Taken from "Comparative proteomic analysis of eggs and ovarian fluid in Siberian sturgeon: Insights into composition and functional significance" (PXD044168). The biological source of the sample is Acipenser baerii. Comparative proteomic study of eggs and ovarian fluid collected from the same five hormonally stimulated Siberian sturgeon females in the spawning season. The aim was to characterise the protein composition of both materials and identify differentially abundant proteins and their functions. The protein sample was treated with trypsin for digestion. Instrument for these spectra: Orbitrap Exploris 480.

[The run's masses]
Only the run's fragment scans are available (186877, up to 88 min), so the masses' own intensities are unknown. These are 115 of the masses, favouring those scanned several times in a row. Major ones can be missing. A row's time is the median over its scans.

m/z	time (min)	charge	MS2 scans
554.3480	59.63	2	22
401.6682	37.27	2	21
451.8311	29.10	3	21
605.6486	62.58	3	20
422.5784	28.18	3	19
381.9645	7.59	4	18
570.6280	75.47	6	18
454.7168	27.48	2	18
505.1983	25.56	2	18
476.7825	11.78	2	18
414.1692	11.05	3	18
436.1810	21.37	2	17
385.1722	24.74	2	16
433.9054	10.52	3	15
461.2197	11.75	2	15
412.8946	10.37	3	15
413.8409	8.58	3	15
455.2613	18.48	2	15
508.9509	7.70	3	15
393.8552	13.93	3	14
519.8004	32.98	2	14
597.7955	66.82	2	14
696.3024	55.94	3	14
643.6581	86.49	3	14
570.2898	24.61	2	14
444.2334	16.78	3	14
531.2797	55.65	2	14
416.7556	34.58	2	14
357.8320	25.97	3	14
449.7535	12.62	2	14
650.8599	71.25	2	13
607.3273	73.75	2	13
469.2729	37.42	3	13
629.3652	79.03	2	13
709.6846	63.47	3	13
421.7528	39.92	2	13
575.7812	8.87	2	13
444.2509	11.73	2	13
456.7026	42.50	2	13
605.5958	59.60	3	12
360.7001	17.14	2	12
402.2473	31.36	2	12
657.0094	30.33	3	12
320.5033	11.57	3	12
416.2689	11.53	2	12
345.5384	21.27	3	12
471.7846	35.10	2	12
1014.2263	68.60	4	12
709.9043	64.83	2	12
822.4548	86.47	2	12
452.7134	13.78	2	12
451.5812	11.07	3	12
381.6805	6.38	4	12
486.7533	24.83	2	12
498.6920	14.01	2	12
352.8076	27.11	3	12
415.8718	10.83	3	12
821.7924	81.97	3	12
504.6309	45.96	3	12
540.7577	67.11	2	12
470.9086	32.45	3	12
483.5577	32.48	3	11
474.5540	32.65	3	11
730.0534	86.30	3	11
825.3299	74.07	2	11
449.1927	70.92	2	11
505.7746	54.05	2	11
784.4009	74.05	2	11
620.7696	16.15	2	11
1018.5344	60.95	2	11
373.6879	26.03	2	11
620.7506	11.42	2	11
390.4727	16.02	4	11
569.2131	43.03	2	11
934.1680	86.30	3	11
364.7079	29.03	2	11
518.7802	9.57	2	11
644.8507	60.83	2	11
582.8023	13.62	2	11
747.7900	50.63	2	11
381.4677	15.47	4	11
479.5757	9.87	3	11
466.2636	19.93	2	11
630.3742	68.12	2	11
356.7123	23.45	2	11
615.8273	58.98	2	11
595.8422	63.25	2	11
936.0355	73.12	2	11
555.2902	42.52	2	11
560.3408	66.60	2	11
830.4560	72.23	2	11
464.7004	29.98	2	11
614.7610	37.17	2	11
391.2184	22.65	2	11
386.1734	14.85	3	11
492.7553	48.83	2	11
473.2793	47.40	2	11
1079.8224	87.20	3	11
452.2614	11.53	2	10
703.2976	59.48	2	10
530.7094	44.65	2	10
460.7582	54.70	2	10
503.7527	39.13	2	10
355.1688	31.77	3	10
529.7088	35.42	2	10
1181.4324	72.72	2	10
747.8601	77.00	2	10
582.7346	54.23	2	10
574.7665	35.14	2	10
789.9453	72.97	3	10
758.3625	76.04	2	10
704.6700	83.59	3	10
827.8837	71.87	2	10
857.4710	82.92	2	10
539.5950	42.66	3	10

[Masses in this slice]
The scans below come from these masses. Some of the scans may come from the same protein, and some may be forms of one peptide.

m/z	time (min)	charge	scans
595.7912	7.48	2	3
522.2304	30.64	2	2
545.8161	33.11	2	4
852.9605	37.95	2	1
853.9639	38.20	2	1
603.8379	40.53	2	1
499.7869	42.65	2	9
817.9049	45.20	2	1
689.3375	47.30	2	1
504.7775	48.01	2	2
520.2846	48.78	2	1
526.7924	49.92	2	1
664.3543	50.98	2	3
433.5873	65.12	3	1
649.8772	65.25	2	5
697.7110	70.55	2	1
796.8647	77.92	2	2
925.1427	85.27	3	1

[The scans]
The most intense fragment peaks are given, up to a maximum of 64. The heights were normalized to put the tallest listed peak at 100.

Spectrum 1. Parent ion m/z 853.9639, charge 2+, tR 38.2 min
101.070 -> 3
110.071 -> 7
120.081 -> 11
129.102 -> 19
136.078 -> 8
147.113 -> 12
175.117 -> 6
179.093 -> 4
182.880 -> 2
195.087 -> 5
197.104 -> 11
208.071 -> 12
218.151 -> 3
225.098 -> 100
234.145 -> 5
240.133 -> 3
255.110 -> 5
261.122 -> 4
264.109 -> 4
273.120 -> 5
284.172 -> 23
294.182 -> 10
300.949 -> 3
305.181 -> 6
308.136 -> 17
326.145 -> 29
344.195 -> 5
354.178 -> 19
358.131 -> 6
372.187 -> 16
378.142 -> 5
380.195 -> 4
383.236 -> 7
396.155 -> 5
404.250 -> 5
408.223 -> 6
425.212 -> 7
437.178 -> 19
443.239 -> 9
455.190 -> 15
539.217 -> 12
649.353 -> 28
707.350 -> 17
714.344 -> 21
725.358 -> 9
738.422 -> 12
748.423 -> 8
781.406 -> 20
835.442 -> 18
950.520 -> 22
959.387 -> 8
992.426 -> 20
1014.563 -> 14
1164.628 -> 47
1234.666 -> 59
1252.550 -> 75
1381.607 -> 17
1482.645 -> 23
Peptide call: GGVSAVAGGVTTVGSTVASK as its M+2 isotope
P(correct): 90%
Protein: Transmembrane protein 263 (EOD39_16513, A0A444V5L9, Acipenser ruthenus)
Annotated peaks: 147.113: y1, 234.145: y2, 305.181: y3, 404.250: y4, 649.353: y7, 748.423: y8, 950.520: y10, 1234.666: y14, 372.187: b5, 129.102: y1-H2O, 354.178: b5-H2O, 344.195: a5

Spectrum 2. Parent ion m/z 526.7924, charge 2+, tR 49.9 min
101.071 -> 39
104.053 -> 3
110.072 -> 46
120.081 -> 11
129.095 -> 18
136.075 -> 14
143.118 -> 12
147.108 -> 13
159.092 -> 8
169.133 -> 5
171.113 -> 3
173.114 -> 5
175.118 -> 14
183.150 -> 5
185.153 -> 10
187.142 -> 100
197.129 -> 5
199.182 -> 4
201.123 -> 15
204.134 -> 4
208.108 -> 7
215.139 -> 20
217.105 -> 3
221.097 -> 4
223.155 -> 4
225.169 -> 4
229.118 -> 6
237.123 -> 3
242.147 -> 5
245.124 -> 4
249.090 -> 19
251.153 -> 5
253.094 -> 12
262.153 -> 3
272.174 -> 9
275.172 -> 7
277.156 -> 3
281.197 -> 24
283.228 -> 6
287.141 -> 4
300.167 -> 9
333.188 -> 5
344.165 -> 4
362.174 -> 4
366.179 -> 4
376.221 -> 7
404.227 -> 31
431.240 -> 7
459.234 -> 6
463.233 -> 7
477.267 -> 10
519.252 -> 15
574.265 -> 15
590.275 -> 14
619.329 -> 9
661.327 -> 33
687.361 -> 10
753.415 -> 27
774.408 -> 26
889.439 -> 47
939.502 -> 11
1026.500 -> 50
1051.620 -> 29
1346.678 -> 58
Peptide call: IWYLTTAGK
P(correct): 90%
Protein: a variant or close relative of ZP domain-containing protein (AOXY_G38735, A0AAD8CCW3, Acipenser oxyrinchus)
Annotated peaks: 204.134: y2, 275.172: y3, 376.221: y4, 477.267: y5, 753.415: y7, 939.502: y8, 300.167: b2, 463.233: b3, 272.174: a2, 136.075: immonium Y, 159.092: immonium W
Probable co-eluting peptide: TLQPLHDLAADAASR (3+), giving 175.118: y1, 215.139: b2, 262.153: y2, 333.188: y3, 404.227: y4, 519.252: y5, 661.327: y7, 774.408: y8, 889.439: y9, 1026.500: y10

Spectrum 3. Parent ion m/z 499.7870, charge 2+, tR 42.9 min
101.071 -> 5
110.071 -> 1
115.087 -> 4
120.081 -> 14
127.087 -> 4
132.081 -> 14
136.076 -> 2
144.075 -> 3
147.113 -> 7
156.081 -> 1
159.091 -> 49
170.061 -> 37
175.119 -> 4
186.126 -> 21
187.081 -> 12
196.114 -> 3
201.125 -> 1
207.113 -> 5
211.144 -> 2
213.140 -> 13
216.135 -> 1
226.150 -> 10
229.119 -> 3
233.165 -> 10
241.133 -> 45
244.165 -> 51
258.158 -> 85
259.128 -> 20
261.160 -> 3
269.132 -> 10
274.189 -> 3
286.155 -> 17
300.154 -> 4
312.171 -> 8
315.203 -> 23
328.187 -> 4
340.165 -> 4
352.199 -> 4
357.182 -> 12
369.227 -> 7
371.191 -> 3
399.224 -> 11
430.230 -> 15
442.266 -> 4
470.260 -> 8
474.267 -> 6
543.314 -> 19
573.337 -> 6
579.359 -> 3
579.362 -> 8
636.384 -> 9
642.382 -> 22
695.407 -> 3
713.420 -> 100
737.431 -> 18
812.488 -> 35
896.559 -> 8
Peptide call: WVAVIDAPK
P(correct): 70%
Other candidates: WVAVLDAPK 30%
Leucine and isoleucine cannot be told apart here.
Protein: ZP domain-containing protein (AOXY_G38735, A0AAD8CCW3, Acipenser oxyrinchus)
Annotated peaks for the leading candidate: 147.113: y1, 244.165: y2, 315.203: y3, 430.230: y4, 543.314: y5, 642.382: y6, 713.420: y7, 812.488: y8, 286.155: b2, 695.407: y7-H2O, 258.158: a2, 201.125: internal-ID-CO, 229.119: internal-ID, 300.154: internal-IDA, 328.187: internal-VID, 399.224: internal-AVID, 159.091: immonium W

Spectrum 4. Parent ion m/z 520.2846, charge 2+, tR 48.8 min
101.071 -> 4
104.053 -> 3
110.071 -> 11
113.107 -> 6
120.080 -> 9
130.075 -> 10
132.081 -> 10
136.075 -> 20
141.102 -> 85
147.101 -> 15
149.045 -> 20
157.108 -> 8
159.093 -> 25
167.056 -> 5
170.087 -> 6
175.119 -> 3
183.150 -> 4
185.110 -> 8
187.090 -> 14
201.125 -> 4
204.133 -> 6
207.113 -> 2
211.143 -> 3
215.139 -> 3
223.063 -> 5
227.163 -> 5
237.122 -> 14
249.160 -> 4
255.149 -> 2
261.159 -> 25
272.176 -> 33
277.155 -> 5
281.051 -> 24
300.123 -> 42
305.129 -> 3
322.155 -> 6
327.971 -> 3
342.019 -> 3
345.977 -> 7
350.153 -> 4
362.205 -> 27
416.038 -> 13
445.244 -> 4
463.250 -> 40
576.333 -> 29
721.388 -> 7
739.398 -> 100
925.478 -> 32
Peptide call: IWYLTTGGK as its M+1 isotope
P(correct): 99%
Protein: ZP domain-containing protein (AOXY_G38735, A0AAD8CCW3, Acipenser oxyrinchus)
Annotated peaks: 204.133: y2, 261.159: y3, 362.205: y4, 463.250: y5, 576.333: y6, 739.398: y7, 925.478: y8, 445.244: y5-H2O, 721.388: y7-H2O, 272.176: a2, 215.139: internal-LT, 249.160: internal-YL-CO, 277.155: internal-YL, 322.155: internal-WY-CO, 350.153: internal-WY, 136.075: immonium Y, 159.093: immonium W

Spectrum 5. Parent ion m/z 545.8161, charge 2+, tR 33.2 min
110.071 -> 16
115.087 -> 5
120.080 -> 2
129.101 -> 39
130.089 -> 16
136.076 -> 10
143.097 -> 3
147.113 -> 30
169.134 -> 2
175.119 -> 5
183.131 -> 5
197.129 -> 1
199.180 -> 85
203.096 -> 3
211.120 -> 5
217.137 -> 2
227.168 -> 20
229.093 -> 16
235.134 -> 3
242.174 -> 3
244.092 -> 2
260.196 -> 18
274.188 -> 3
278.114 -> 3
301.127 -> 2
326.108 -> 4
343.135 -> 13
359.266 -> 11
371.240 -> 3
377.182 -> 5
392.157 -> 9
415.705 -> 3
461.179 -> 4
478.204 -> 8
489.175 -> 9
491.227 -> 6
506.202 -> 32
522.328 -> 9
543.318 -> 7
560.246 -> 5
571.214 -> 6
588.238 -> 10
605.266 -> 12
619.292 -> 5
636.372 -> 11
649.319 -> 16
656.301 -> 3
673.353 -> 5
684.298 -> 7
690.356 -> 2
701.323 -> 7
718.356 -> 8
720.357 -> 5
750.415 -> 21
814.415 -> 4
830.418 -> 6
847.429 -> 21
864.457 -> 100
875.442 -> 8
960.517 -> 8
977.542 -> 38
Peptide call: ILNNNYVLK
P(correct): 99%
Protein: ZP domain-containing protein (AOXY_G38735, A0AAD8CCW3, Acipenser oxyrinchus)
Annotated peaks: 147.113: y1, 260.196: y2, 359.266: y3, 522.328: y4, 636.372: y5, 750.415: y6, 864.457: y7, 977.542: y8, 129.101: y1-H2O, 847.429: y7-NH3, 960.517: y8-NH3, 814.415: b7-NH3, 199.180: a2, 229.093: internal-NN, 278.114: internal-NY, 343.135: internal-NNN, 377.182: internal-NYV, 392.157: internal-NNY, 491.227: internal-NNYV, 506.202: internal-NNNY, 136.076: immonium Y

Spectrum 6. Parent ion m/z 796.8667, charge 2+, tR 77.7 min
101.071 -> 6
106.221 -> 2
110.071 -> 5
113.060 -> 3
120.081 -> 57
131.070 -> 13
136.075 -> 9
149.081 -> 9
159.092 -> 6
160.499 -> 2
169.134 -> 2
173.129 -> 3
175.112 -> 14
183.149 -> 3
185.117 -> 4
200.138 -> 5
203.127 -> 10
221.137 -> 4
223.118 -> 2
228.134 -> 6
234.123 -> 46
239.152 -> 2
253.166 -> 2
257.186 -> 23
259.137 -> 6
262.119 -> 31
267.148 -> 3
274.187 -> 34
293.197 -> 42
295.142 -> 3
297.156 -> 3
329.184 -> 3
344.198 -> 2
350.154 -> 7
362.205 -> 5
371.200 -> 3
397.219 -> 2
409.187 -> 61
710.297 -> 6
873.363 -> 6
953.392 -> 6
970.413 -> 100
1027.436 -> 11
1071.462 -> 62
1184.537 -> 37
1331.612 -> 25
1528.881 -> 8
Peptide call: NFFITPYTAC[Methylthio]DVR
P(correct): 99%
Protein: ZP domain-containing protein (AOXY_G38735, A0AAD8CCW3, Acipenser oxyrinchus)
Annotated peaks: 274.187: y2, 710.297: y6, 873.363: y7, 970.413: y8, 1071.462: y9, 1184.537: y10, 1331.612: y11, 262.119: b2, 409.187: b3, 953.392: y8-NH3, 234.123: a2, 267.148: internal-FF-CO, 295.142: internal-FF, 344.198: internal-FIT-H2O, 362.205: internal-FIT, 120.081: immonium F, 136.075: immonium Y

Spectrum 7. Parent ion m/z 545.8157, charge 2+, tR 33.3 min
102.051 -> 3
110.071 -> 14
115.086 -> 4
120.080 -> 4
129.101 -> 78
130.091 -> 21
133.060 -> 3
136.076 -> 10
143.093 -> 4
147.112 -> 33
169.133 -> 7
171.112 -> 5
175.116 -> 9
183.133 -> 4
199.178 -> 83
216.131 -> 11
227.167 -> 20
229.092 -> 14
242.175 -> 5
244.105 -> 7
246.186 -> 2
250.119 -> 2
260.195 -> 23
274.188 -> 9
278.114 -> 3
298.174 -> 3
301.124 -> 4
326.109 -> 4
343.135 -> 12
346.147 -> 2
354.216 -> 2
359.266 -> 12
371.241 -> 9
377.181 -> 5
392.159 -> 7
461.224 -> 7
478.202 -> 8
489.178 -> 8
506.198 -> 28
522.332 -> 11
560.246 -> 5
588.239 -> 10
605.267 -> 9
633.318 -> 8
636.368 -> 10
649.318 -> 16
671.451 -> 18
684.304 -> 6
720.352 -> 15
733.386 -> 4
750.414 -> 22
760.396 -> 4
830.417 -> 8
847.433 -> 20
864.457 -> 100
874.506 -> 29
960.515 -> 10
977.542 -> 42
The same precursor as scan 5 and at about the same time. Recurring here: that scan's y1, y2, y3, y4, y5, y6, y7 and y8.
Peptide call: ILNNNYVLK
P(correct): 99%
Protein: ZP domain-containing protein (AOXY_G38735, A0AAD8CCW3, Acipenser oxyrinchus)
Annotated peaks: 147.112: y1, 260.195: y2, 359.266: y3, 522.332: y4, 636.368: y5, 750.414: y6, 864.457: y7, 977.542: y8, 129.101: y1-H2O, 733.386: y6-NH3, 847.433: y7-NH3, 960.515: y8-NH3, 199.178: a2, 229.092: internal-NN, 250.119: internal-NY-CO, 278.114: internal-NY, 343.135: internal-NNN, 377.181: internal-NYV, 392.159: internal-NNY, 506.198: internal-NNNY, 136.076: immonium Y

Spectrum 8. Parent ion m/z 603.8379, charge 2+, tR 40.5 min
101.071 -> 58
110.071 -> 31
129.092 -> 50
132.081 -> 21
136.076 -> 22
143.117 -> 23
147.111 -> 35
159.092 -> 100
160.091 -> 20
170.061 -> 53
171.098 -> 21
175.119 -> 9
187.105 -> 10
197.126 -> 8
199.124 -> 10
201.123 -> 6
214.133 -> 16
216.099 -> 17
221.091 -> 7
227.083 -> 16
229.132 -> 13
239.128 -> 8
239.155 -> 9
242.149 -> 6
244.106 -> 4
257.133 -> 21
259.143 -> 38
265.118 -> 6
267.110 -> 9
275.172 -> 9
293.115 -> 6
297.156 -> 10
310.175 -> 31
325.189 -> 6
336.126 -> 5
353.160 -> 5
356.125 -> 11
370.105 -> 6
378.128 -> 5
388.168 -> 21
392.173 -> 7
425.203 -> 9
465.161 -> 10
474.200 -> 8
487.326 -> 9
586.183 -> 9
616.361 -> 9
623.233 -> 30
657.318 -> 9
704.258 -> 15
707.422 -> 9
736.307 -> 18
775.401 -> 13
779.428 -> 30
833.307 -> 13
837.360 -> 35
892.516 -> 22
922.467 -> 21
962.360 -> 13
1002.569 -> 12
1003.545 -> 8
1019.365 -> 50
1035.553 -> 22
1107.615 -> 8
Peptide call: VSQLYEVIQK
P(correct): 99%
Protein: Dynactin subunit 2-A (EOD39_17070, A0A444V4D0, Acipenser ruthenus)
Annotated peaks: 147.111: y1, 275.172: y2, 487.326: y4, 616.361: y5, 779.428: y6, 892.516: y7, 1107.615: y9, 187.105: b2, 1002.569: y8-H2O, 1003.545: y8-NH3, 297.156: b3-H2O, 101.071: immonium Q, 136.076: immonium Y

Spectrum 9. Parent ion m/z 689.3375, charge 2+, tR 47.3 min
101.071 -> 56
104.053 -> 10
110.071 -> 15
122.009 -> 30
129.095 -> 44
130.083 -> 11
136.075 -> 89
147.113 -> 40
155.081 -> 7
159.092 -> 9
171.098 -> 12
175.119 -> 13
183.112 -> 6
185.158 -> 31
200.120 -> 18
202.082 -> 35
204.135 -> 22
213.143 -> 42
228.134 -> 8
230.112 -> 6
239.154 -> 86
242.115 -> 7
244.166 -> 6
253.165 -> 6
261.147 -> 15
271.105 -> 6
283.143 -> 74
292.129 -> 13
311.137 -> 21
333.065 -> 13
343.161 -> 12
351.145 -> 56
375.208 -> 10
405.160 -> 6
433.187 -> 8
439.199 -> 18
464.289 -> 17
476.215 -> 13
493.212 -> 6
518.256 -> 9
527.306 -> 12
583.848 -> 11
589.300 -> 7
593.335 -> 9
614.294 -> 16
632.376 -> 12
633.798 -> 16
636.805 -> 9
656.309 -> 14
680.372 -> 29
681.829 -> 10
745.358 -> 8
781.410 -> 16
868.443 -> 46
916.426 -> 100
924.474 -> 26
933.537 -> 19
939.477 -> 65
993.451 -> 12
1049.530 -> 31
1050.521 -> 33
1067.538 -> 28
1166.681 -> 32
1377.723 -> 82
Peptide call: FYQASTSELFGK
P(correct): 99%
Protein: GDP-mannose 4,6 dehydratase (EOD39_7469, A0A444U711, Acipenser ruthenus)
Annotated peaks: 147.113: y1, 204.135: y2, 464.289: y4, 593.335: y5, 680.372: y6, 781.410: y7, 868.443: y8, 939.477: y9, 1067.538: y10, 311.137: b2, 439.199: b3, 1049.530: y10-H2O, 1050.521: y10-NH3, 493.212: b4-NH3, 283.143: a2, 405.160: internal-STSE, 101.071: immonium Q, 136.075: immonium Y

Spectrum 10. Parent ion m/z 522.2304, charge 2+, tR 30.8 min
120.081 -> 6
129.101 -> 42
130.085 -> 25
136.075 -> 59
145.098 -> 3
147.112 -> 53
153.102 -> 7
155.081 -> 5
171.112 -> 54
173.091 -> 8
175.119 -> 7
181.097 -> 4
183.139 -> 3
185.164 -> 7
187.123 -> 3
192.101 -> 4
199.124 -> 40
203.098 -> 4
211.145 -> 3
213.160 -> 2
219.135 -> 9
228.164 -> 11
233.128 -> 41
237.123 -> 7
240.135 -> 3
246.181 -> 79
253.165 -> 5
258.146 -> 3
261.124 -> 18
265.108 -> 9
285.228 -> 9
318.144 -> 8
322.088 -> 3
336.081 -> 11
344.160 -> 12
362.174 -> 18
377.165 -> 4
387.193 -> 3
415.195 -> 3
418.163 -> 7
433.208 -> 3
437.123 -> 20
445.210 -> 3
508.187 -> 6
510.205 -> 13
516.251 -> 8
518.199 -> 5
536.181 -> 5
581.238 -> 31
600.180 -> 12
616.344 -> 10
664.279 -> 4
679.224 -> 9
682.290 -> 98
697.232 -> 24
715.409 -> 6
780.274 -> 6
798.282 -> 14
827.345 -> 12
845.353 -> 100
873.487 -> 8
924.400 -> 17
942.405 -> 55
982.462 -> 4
Peptide call: TPYTAC[Methylthio]DVK
P(correct): 99%
Protein: ZP domain-containing protein (AOXY_G38735, A0AAD8CCW3, Acipenser oxyrinchus)
Annotated peaks: 147.112: y1, 246.181: y2, 510.205: y4, 581.238: y5, 682.290: y6, 845.353: y7, 942.405: y8, 362.174: b3, 798.282: b7, 129.101: y1-H2O, 130.085: y1-NH3, 664.279: y6-H2O, 827.345: y7-H2O, 924.400: y8-H2O, 181.097: b2-H2O, 344.160: b3-H2O, 445.210: b4-H2O, 516.251: b5-H2O, 780.274: b7-H2O, 171.112: a2, 145.098: internal-TA-CO, 155.081: internal-TA-H2O, 173.091: internal-TA, 233.128: internal-PY-CO, 261.124: internal-PY, 322.088: internal-TAC[Methylthio], 433.208: internal-PYTA, 697.232: internal-PYTAC[Methylthio]D, 136.075: immonium Y

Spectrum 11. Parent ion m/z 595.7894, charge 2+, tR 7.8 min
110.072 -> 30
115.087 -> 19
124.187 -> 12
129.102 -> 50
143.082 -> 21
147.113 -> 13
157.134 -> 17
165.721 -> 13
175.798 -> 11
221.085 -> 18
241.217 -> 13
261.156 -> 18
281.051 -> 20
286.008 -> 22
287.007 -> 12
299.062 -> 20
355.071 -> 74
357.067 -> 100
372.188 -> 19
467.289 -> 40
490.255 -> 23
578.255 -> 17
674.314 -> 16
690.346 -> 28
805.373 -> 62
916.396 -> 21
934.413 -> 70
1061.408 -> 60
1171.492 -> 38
Peptide call: AAIEDAETQNK as its M+1 isotope
P(correct): 99%
Protein: Dynactin subunit 2-A (EOD39_17070, A0A444V4D0, Acipenser ruthenus)
Annotated peaks: 147.113: y1, 261.156: y2, 490.255: y4, 690.346: y6, 805.373: y7, 934.413: y8, 143.082: b2, 129.102: y1-H2O, 372.188: y3-NH3, 916.396: y8-H2O, 115.087: a2

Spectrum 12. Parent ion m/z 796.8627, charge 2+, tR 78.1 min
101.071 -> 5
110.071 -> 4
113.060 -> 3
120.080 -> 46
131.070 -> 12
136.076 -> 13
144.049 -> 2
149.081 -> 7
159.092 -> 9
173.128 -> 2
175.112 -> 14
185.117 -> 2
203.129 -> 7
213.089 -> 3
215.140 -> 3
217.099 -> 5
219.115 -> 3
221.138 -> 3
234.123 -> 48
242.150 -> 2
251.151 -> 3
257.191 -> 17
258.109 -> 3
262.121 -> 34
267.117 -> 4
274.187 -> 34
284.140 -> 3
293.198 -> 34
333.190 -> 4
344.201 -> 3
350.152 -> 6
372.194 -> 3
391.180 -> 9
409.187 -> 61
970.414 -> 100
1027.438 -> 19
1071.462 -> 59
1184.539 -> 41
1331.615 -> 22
Same precursor as scan 6 and at about the same time. Recurring here: that scan's b2, b3, y2, y8, y9, y10 and y11.
Peptide call: NFFITPYTAC[Methylthio]DVR
P(correct): 90%
Protein: ZP domain-containing protein (AOXY_G38735, A0AAD8CCW3, Acipenser oxyrinchus)
Annotated peaks: 274.187: y2, 970.414: y8, 1071.462: y9, 1184.539: y10, 1331.615: y11, 262.121: b2, 409.187: b3, 391.180: b3-H2O, 234.123: a2, 215.140: internal-IT, 120.080: immonium F, 136.076: immonium Y

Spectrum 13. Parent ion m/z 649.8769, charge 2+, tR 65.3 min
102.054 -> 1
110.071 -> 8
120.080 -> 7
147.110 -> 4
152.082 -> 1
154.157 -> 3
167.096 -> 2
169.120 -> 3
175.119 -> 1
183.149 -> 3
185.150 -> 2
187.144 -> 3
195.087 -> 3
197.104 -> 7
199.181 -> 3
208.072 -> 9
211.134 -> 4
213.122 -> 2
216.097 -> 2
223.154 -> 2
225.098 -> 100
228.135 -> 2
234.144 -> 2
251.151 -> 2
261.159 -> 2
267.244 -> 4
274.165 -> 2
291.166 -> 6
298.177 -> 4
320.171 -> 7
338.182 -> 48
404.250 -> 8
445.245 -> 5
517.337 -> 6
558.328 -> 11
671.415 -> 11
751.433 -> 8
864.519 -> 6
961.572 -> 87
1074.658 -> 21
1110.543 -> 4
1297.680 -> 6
Peptide call: SHLPLSFLLGSK
P(correct): 99%
Protein: a variant or close relative of ZP domain-containing protein (AOXY_G38735, A0AAD8CCW3, Acipenser oxyrinchus)
Annotated peaks: 234.144: y2, 291.166: y3, 404.250: y4, 517.337: y5, 751.433: y7, 864.519: y8, 961.572: y9, 1074.658: y10, 225.098: b2, 338.182: b3, 320.171: b3-H2O, 197.104: a2, 223.154: internal-HL-CO, 251.151: internal-HL, 261.159: internal-FL, 298.177: internal-PLS, 445.245: internal-PLSF, 558.328: internal-PLSFL, 671.415: internal-PLSFLL, 110.071: immonium H, 120.080: immonium F

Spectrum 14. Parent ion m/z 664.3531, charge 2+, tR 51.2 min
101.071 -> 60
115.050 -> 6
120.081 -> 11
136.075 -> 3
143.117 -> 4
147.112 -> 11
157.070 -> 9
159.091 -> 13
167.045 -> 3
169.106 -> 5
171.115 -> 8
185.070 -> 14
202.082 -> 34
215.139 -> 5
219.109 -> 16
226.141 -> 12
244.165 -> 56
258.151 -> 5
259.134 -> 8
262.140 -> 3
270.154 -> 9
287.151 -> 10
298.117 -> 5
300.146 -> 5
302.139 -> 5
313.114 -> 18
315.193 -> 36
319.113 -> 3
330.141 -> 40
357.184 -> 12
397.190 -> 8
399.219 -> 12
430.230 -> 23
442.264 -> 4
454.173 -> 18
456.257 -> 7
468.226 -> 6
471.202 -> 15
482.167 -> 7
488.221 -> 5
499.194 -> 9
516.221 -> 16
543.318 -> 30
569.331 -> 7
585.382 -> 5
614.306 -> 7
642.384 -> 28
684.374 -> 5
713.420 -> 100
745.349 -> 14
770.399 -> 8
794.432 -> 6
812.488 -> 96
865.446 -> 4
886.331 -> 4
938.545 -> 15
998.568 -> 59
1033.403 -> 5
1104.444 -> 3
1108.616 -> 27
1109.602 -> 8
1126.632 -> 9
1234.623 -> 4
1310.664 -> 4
Peptide call: SNQWVAVIDAPK
P(correct): 50%
Other candidates: SNQWVAVLDAPK 50%
Leucine and isoleucine cannot be told apart here.
Protein: a variant or close relative of ZP domain-containing protein (AOXY_G38735, A0AAD8CCW3, Acipenser oxyrinchus)
Annotated peaks for the leading candidate: 147.112: y1, 244.165: y2, 430.230: y4, 543.318: y5, 642.384: y6, 713.420: y7, 812.488: y8, 998.568: y9, 1126.632: y10, 202.082: b2, 330.141: b3, 516.221: b4, 1108.616: y10-H2O, 1109.602: y10-NH3, 313.114: b3-NH3, 499.194: b4-NH3, 456.257: internal-WVAV, 101.071: immonium Q, 159.091: immonium W

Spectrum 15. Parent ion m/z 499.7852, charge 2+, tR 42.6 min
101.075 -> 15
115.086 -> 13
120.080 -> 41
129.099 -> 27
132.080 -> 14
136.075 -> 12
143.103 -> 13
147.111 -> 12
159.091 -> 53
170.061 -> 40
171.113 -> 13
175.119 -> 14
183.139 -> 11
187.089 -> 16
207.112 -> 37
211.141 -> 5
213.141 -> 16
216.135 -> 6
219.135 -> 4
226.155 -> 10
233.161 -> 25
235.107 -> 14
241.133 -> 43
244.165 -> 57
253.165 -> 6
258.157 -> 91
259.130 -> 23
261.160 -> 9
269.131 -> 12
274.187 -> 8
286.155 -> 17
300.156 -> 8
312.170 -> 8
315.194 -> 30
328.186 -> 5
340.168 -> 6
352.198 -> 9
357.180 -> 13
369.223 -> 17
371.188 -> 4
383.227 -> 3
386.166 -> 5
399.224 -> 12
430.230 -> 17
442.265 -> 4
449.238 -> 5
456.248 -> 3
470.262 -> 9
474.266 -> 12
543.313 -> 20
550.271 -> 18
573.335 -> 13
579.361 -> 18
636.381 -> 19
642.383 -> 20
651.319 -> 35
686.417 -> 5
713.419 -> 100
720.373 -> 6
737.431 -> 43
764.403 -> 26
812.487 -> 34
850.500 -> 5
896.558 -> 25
Peptide call: WVAVIDAPK
P(correct): 70%
Other candidates: WVAVLDAPK 30%
Leucine and isoleucine cannot be told apart here.
Protein: ZP domain-containing protein (AOXY_G38735, A0AAD8CCW3, Acipenser oxyrinchus)
Annotated peaks for the leading candidate: 147.111: y1, 244.165: y2, 430.230: y4, 543.313: y5, 642.383: y6, 713.419: y7, 812.487: y8, 286.155: b2, 226.155: y2-H2O, 258.157: a2, 300.156: internal-IDA, 328.186: internal-VID, 399.224: internal-AVID, 159.091: immonium W

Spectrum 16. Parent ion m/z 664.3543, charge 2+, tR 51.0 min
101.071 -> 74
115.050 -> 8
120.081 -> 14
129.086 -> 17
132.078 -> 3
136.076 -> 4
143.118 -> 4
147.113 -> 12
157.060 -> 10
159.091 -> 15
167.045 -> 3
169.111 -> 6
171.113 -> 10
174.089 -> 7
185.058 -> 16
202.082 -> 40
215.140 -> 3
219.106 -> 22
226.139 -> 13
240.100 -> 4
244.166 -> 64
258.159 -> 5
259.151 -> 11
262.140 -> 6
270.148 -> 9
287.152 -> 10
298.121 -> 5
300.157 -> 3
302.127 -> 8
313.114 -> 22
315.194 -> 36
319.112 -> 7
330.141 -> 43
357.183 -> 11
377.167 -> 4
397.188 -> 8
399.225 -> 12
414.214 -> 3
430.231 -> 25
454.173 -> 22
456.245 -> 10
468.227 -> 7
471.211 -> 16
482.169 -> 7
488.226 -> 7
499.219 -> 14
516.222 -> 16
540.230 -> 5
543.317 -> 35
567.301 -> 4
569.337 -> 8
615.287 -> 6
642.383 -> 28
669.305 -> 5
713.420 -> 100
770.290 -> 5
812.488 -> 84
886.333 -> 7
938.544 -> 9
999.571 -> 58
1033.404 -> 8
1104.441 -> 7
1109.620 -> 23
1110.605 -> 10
Peptide call: SNQWVAVIDAPK
P(correct): 50%
Other candidates: SNQWVAVLDAPK 50%
Leucine and isoleucine cannot be told apart here.
Protein: a variant or close relative of ZP domain-containing protein (AOXY_G38735, A0AAD8CCW3, Acipenser oxyrinchus)
Annotated peaks for the leading candidate: 147.113: y1, 244.166: y2, 430.231: y4, 543.317: y5, 642.383: y6, 713.420: y7, 812.488: y8, 202.082: b2, 330.141: b3, 516.222: b4, 615.287: b5, 185.058: b2-NH3, 313.114: b3-NH3, 669.305: b6-NH3, 174.089: a2, 488.226: a4, 143.118: internal-VA-CO, 171.113: internal-VA, 300.157: internal-IDA, 399.225: internal-AVID, 414.214: internal-QWV, 101.071: immonium Q, 159.091: immonium W

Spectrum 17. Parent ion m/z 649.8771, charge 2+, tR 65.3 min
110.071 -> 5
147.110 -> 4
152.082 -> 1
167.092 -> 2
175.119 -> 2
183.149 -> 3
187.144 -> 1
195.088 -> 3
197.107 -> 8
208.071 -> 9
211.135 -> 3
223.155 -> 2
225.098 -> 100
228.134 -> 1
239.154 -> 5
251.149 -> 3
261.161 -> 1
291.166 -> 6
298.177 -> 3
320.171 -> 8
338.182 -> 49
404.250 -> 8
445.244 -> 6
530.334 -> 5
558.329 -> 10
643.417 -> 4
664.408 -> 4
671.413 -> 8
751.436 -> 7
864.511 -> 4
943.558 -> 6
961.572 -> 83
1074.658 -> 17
The same precursor as scan 13 and at about the same time. Recurring here: scan 13's b2, b3, y3, y4, y7, y8, y9 and y10.
Peptide call: SHLPLSFLLGSK
P(correct): 99%
Protein: a variant or close relative of ZP domain-containing protein (AOXY_G38735, A0AAD8CCW3, Acipenser oxyrinchus)
Annotated peaks: 147.110: y1, 291.166: y3, 404.250: y4, 664.408: y6, 751.436: y7, 864.511: y8, 961.572: y9, 1074.658: y10, 225.098: b2, 338.182: b3, 943.558: y9-H2O, 320.171: b3-H2O, 223.155: internal-HL-CO, 251.149: internal-HL, 261.161: internal-FL, 298.177: internal-PLS, 445.244: internal-PLSF, 558.329: internal-PLSFL, 671.413: internal-PLSFLL, 110.071: immonium H

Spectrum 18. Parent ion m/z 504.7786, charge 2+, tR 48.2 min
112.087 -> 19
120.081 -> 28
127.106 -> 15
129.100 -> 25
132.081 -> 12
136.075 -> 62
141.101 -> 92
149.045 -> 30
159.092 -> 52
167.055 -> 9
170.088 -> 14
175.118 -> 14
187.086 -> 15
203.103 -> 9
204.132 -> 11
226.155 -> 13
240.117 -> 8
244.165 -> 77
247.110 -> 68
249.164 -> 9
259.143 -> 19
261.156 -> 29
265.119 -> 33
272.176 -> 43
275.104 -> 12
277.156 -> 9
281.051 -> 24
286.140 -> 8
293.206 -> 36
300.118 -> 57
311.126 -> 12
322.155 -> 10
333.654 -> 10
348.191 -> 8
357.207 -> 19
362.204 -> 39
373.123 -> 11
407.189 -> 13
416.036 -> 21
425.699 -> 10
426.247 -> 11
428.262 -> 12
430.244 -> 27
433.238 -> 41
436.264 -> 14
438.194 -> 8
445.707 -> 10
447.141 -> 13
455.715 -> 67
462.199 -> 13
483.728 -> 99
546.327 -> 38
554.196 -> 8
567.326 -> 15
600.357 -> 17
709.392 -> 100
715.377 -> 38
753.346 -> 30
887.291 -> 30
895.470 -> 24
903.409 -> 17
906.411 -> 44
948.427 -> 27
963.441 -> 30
Peptide call: IWYLATGGK
P(correct): 99%
Protein: a variant or close relative of ZP domain-containing protein (AOXY_G38735, A0AAD8CCW3, Acipenser oxyrinchus)
Annotated peaks: 204.132: y2, 261.156: y3, 362.204: y4, 433.238: y5, 546.327: y6, 709.392: y7, 895.470: y8, 272.176: a2, 348.191: internal-YLA, 136.075: immonium Y, 159.092: immonium W

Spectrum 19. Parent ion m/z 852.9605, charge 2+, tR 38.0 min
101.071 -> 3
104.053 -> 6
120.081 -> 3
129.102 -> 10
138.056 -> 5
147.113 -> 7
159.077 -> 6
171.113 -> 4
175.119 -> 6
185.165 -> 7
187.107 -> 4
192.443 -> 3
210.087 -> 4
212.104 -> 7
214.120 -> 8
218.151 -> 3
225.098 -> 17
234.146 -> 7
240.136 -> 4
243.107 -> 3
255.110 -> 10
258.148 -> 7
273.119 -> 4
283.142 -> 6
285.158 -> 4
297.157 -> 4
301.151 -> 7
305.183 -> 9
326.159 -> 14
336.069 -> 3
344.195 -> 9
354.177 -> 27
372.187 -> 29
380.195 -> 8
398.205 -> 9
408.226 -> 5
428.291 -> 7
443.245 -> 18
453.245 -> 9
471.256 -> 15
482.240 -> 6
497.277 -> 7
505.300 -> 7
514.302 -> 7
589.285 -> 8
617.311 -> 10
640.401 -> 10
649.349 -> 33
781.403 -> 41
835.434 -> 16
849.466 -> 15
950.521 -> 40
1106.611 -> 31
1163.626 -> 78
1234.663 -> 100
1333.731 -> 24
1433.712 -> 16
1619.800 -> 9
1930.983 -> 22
Peptide call: GGVSAVAGGVTTVGSTVASK
P(correct): 99%
Protein: Transmembrane protein 263 (EOD39_16513, A0A444V5L9, Acipenser ruthenus)
Annotated peaks: 147.113: y1, 234.146: y2, 305.183: y3, 505.300: y5, 649.349: y7, 849.466: y9, 950.521: y10, 1106.611: y12, 1163.626: y13, 1234.663: y14, 1333.731: y15, 214.120: b3, 301.151: b4, 372.187: b5, 471.256: b6, 129.102: y1-H2O, 283.142: b4-H2O, 354.177: b5-H2O, 453.245: b6-H2O, 344.195: a5, 159.077: internal-SA, 171.113: internal-AV, 187.107: internal-VS, 285.158: internal-VAGG

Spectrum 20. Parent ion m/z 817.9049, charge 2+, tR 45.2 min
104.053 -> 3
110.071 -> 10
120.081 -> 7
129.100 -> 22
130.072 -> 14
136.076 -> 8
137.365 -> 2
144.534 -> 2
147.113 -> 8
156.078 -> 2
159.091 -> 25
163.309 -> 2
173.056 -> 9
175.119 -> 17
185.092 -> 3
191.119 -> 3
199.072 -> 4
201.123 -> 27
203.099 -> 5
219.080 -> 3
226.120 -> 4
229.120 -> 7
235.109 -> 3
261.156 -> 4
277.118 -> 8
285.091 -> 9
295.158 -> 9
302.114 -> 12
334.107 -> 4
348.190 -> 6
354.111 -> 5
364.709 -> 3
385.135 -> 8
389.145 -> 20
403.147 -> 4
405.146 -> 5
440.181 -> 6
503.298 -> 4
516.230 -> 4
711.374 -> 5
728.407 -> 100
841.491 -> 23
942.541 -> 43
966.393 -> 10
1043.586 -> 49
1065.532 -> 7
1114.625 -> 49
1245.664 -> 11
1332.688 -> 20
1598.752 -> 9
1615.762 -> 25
Peptide call: WDSMATTLPQTVQR as its M+1 isotope
P(correct): 99%
Protein: Dynactin subunit 2-A (EOD39_17070, A0A444V4D0, Acipenser ruthenus)
Annotated peaks: 175.119: y1, 503.298: y4, 728.407: y6, 841.491: y7, 942.541: y8, 1043.586: y9, 1114.625: y10, 1245.664: y11, 1332.688: y12, 302.114: b2, 389.145: b3, 711.374: y6-NH3, 201.123: internal-TV, 219.080: internal-SM, 226.120: internal-PQ, 334.107: internal-DSM, 405.146: internal-DSMA, 104.053: immonium M, 159.091: immonium W

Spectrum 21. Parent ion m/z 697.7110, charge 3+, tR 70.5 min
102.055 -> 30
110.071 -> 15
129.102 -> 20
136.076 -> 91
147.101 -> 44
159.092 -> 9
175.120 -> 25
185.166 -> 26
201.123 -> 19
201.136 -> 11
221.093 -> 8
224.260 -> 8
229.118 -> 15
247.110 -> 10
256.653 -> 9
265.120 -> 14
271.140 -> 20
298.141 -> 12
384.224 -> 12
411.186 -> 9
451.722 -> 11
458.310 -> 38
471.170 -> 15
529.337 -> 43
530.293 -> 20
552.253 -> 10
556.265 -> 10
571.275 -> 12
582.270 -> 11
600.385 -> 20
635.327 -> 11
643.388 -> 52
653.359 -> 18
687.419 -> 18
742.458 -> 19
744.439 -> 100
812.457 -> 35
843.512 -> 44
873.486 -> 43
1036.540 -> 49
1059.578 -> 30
Peptide call: VKGDAVELLEYEGSAAGLIR as its M+1 isotope
P(correct): 90%
Protein: Dipeptidyl peptidase 3 (Dpp3, A0AAD8CQT2, Acipenser oxyrinchus)
Annotated peaks: 175.120: y1, 458.310: y4, 600.385: y6, 687.419: y7, 744.439: y8, 873.486: y9, 1036.540: y10, 812.457: b8, 201.123: internal-VE-CO, 229.118: internal-VE, 102.055: immonium E, 136.076: immonium Y

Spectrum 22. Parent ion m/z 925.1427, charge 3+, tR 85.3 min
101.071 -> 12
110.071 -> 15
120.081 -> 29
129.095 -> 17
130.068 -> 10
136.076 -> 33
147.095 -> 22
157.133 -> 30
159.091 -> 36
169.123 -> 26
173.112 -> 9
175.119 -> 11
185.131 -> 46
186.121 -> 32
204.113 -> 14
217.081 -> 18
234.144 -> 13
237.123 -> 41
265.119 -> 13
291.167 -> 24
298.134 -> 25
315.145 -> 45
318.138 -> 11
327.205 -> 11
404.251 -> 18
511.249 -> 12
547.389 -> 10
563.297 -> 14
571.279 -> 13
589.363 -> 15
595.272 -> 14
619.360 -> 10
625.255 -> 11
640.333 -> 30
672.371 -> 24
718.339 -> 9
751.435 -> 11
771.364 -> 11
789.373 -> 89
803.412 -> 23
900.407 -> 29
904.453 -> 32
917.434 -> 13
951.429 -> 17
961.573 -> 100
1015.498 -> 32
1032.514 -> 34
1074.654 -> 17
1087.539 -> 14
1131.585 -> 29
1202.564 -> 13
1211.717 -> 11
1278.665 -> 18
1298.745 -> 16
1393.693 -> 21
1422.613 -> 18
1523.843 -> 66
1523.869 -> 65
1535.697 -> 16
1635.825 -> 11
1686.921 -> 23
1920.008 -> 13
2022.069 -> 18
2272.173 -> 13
Relative to scan 17, the neutral mass is about 1474.67 Da heavier. Shared peaks include that scan's y3, y4, y7, y9 and y10.
Peptide call: IATDTSYTSFYPQSHLPLSFLLGSK
P(correct): 99%
Protein: a variant or close relative of ZP domain-containing protein (AOXY_G38735, A0AAD8CCW3, Acipenser oxyrinchus)
Annotated peaks: 234.144: y2, 291.167: y3, 404.251: y4, 751.435: y7, 961.573: y9, 1074.654: y10, 1211.717: y11, 1298.745: y12, 1523.869: y14, 1686.921: y15, 2022.069: y18, 2272.173: y20, 185.131: b2, 571.279: b6-H2O, 157.133: a2, 563.297: internal-PQSHL, 101.071: immonium Q, 110.071: immonium H, 120.081: immonium F, 136.076: immonium Y
Probable co-eluting peptide: NVIEDFVQTMTGPLER (2+), giving 175.119: y1, 327.205: b3, 672.371: y6, 718.339: b6, 803.412: y7, 904.453: y8, 1032.514: y9, 1131.585: y10

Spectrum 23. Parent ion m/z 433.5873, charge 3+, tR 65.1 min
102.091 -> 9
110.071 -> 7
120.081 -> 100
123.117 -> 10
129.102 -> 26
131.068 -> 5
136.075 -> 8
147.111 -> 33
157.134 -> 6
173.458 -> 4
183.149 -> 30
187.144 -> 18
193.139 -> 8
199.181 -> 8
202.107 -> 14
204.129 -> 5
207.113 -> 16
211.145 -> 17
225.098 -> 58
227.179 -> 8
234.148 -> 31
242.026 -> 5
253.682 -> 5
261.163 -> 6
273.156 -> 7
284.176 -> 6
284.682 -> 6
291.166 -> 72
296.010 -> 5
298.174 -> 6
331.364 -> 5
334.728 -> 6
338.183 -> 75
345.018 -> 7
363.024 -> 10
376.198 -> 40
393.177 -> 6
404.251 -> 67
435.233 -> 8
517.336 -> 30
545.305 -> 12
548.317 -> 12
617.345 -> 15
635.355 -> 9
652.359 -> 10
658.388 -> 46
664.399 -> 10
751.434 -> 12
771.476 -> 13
The same neutral mass as scan 17, at another charge and at about the same time. Recurring here: scan 17's b2, b3, y1, y3, y4, y6 and y7.
Peptide call: SHLPLSFLLGSK
P(correct): 99%
Protein: a variant or close relative of ZP domain-containing protein (AOXY_G38735, A0AAD8CCW3, Acipenser oxyrinchus)
Annotated peaks: 147.111: y1, 234.148: y2, 291.166: y3, 404.251: y4, 517.336: y5, 664.399: y6, 751.434: y7, 225.098: b2, 338.183: b3, 435.233: b4, 548.317: b5, 635.355: b6, 129.102: y1-H2O, 273.156: y3-H2O, 617.345: b6-H2O, 183.149: internal-LP-CO, 211.145: internal-LP, 298.174: internal-PLS, 110.071: immonium H, 120.081: immonium F

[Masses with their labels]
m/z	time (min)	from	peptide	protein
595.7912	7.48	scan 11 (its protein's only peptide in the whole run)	AAIEDAETQNK as its M+1 isotope	Dynactin subunit 2-A (A0A444V4D0) (rests on one peptide)
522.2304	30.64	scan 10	TPYTAC[Methylthio]DVK	ZP domain-containing protein (A0AAD8CCW3)
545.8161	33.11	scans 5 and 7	ILNNNYVLK	ZP domain-containing protein (A0AAD8CCW3)
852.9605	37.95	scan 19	GGVSAVAGGVTTVGSTVASK	Transmembrane protein 263 (A0A444V5L9)
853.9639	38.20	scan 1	GGVSAVAGGVTTVGSTVASK as its M+2 isotope	Transmembrane protein 263 (A0A444V5L9)
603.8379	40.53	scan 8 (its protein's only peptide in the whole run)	VSQLYEVIQK	Dynactin subunit 2-A (A0A444V4D0) (rests on one peptide)
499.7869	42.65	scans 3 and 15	WVAVIDAPK (I or L uncertain)	ZP domain-containing protein (A0AAD8CCW3)
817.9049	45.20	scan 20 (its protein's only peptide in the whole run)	WDSMATTLPQTVQR as its M+1 isotope	Dynactin subunit 2-A (A0A444V4D0) (rests on one peptide)
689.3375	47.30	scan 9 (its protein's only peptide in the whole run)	FYQASTSELFGK	GDP-mannose 4,6 dehydratase (A0A444U711) (rests on one peptide)
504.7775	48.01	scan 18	IWYLATGGK	a variant or close relative of ZP domain-containing protein (A0AAD8CCW3)
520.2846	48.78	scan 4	IWYLTTGGK as its M+1 isotope	ZP domain-containing protein (A0AAD8CCW3)
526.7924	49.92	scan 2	IWYLTTAGK	a variant or close relative of ZP domain-containing protein (A0AAD8CCW3)
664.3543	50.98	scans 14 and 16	SNQWVAVIDAPK (I or L uncertain)	a variant or close relative of ZP domain-containing protein (A0AAD8CCW3)
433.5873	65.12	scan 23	SHLPLSFLLGSK	a variant or close relative of ZP domain-containing protein (A0AAD8CCW3)
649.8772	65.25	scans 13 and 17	SHLPLSFLLGSK	a variant or close relative of ZP domain-containing protein (A0AAD8CCW3)
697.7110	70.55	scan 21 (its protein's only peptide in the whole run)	VKGDAVELLEYEGSAAGLIR as its M+1 isotope	Dpp3 (rests on one peptide)
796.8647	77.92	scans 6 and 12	NFFITPYTAC[Methylthio]DVR	ZP domain-containing protein (A0AAD8CCW3)
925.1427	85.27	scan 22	IATDTSYTSFYPQSHLPLSFLLGSK	a variant or close relative of ZP domain-containing protein (A0AAD8CCW3)

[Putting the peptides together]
- Scans 2, 3, 4, 5, 6, 7, 10, 12, 13, 14, 15, 16, 17, 18, 22 and 23: 10 peptides of ZP domain-containing protein (AOXY_G38735, A0AAD8CCW3, Acipenser oxyrinchus) or of its close relatives.
- Scans 8, 11 and 20: 3 peptides of Dynactin subunit 2-A (EOD39_17070, A0A444V4D0, Acipenser ruthenus). These scans cover residues 198-232 of its 293 residues.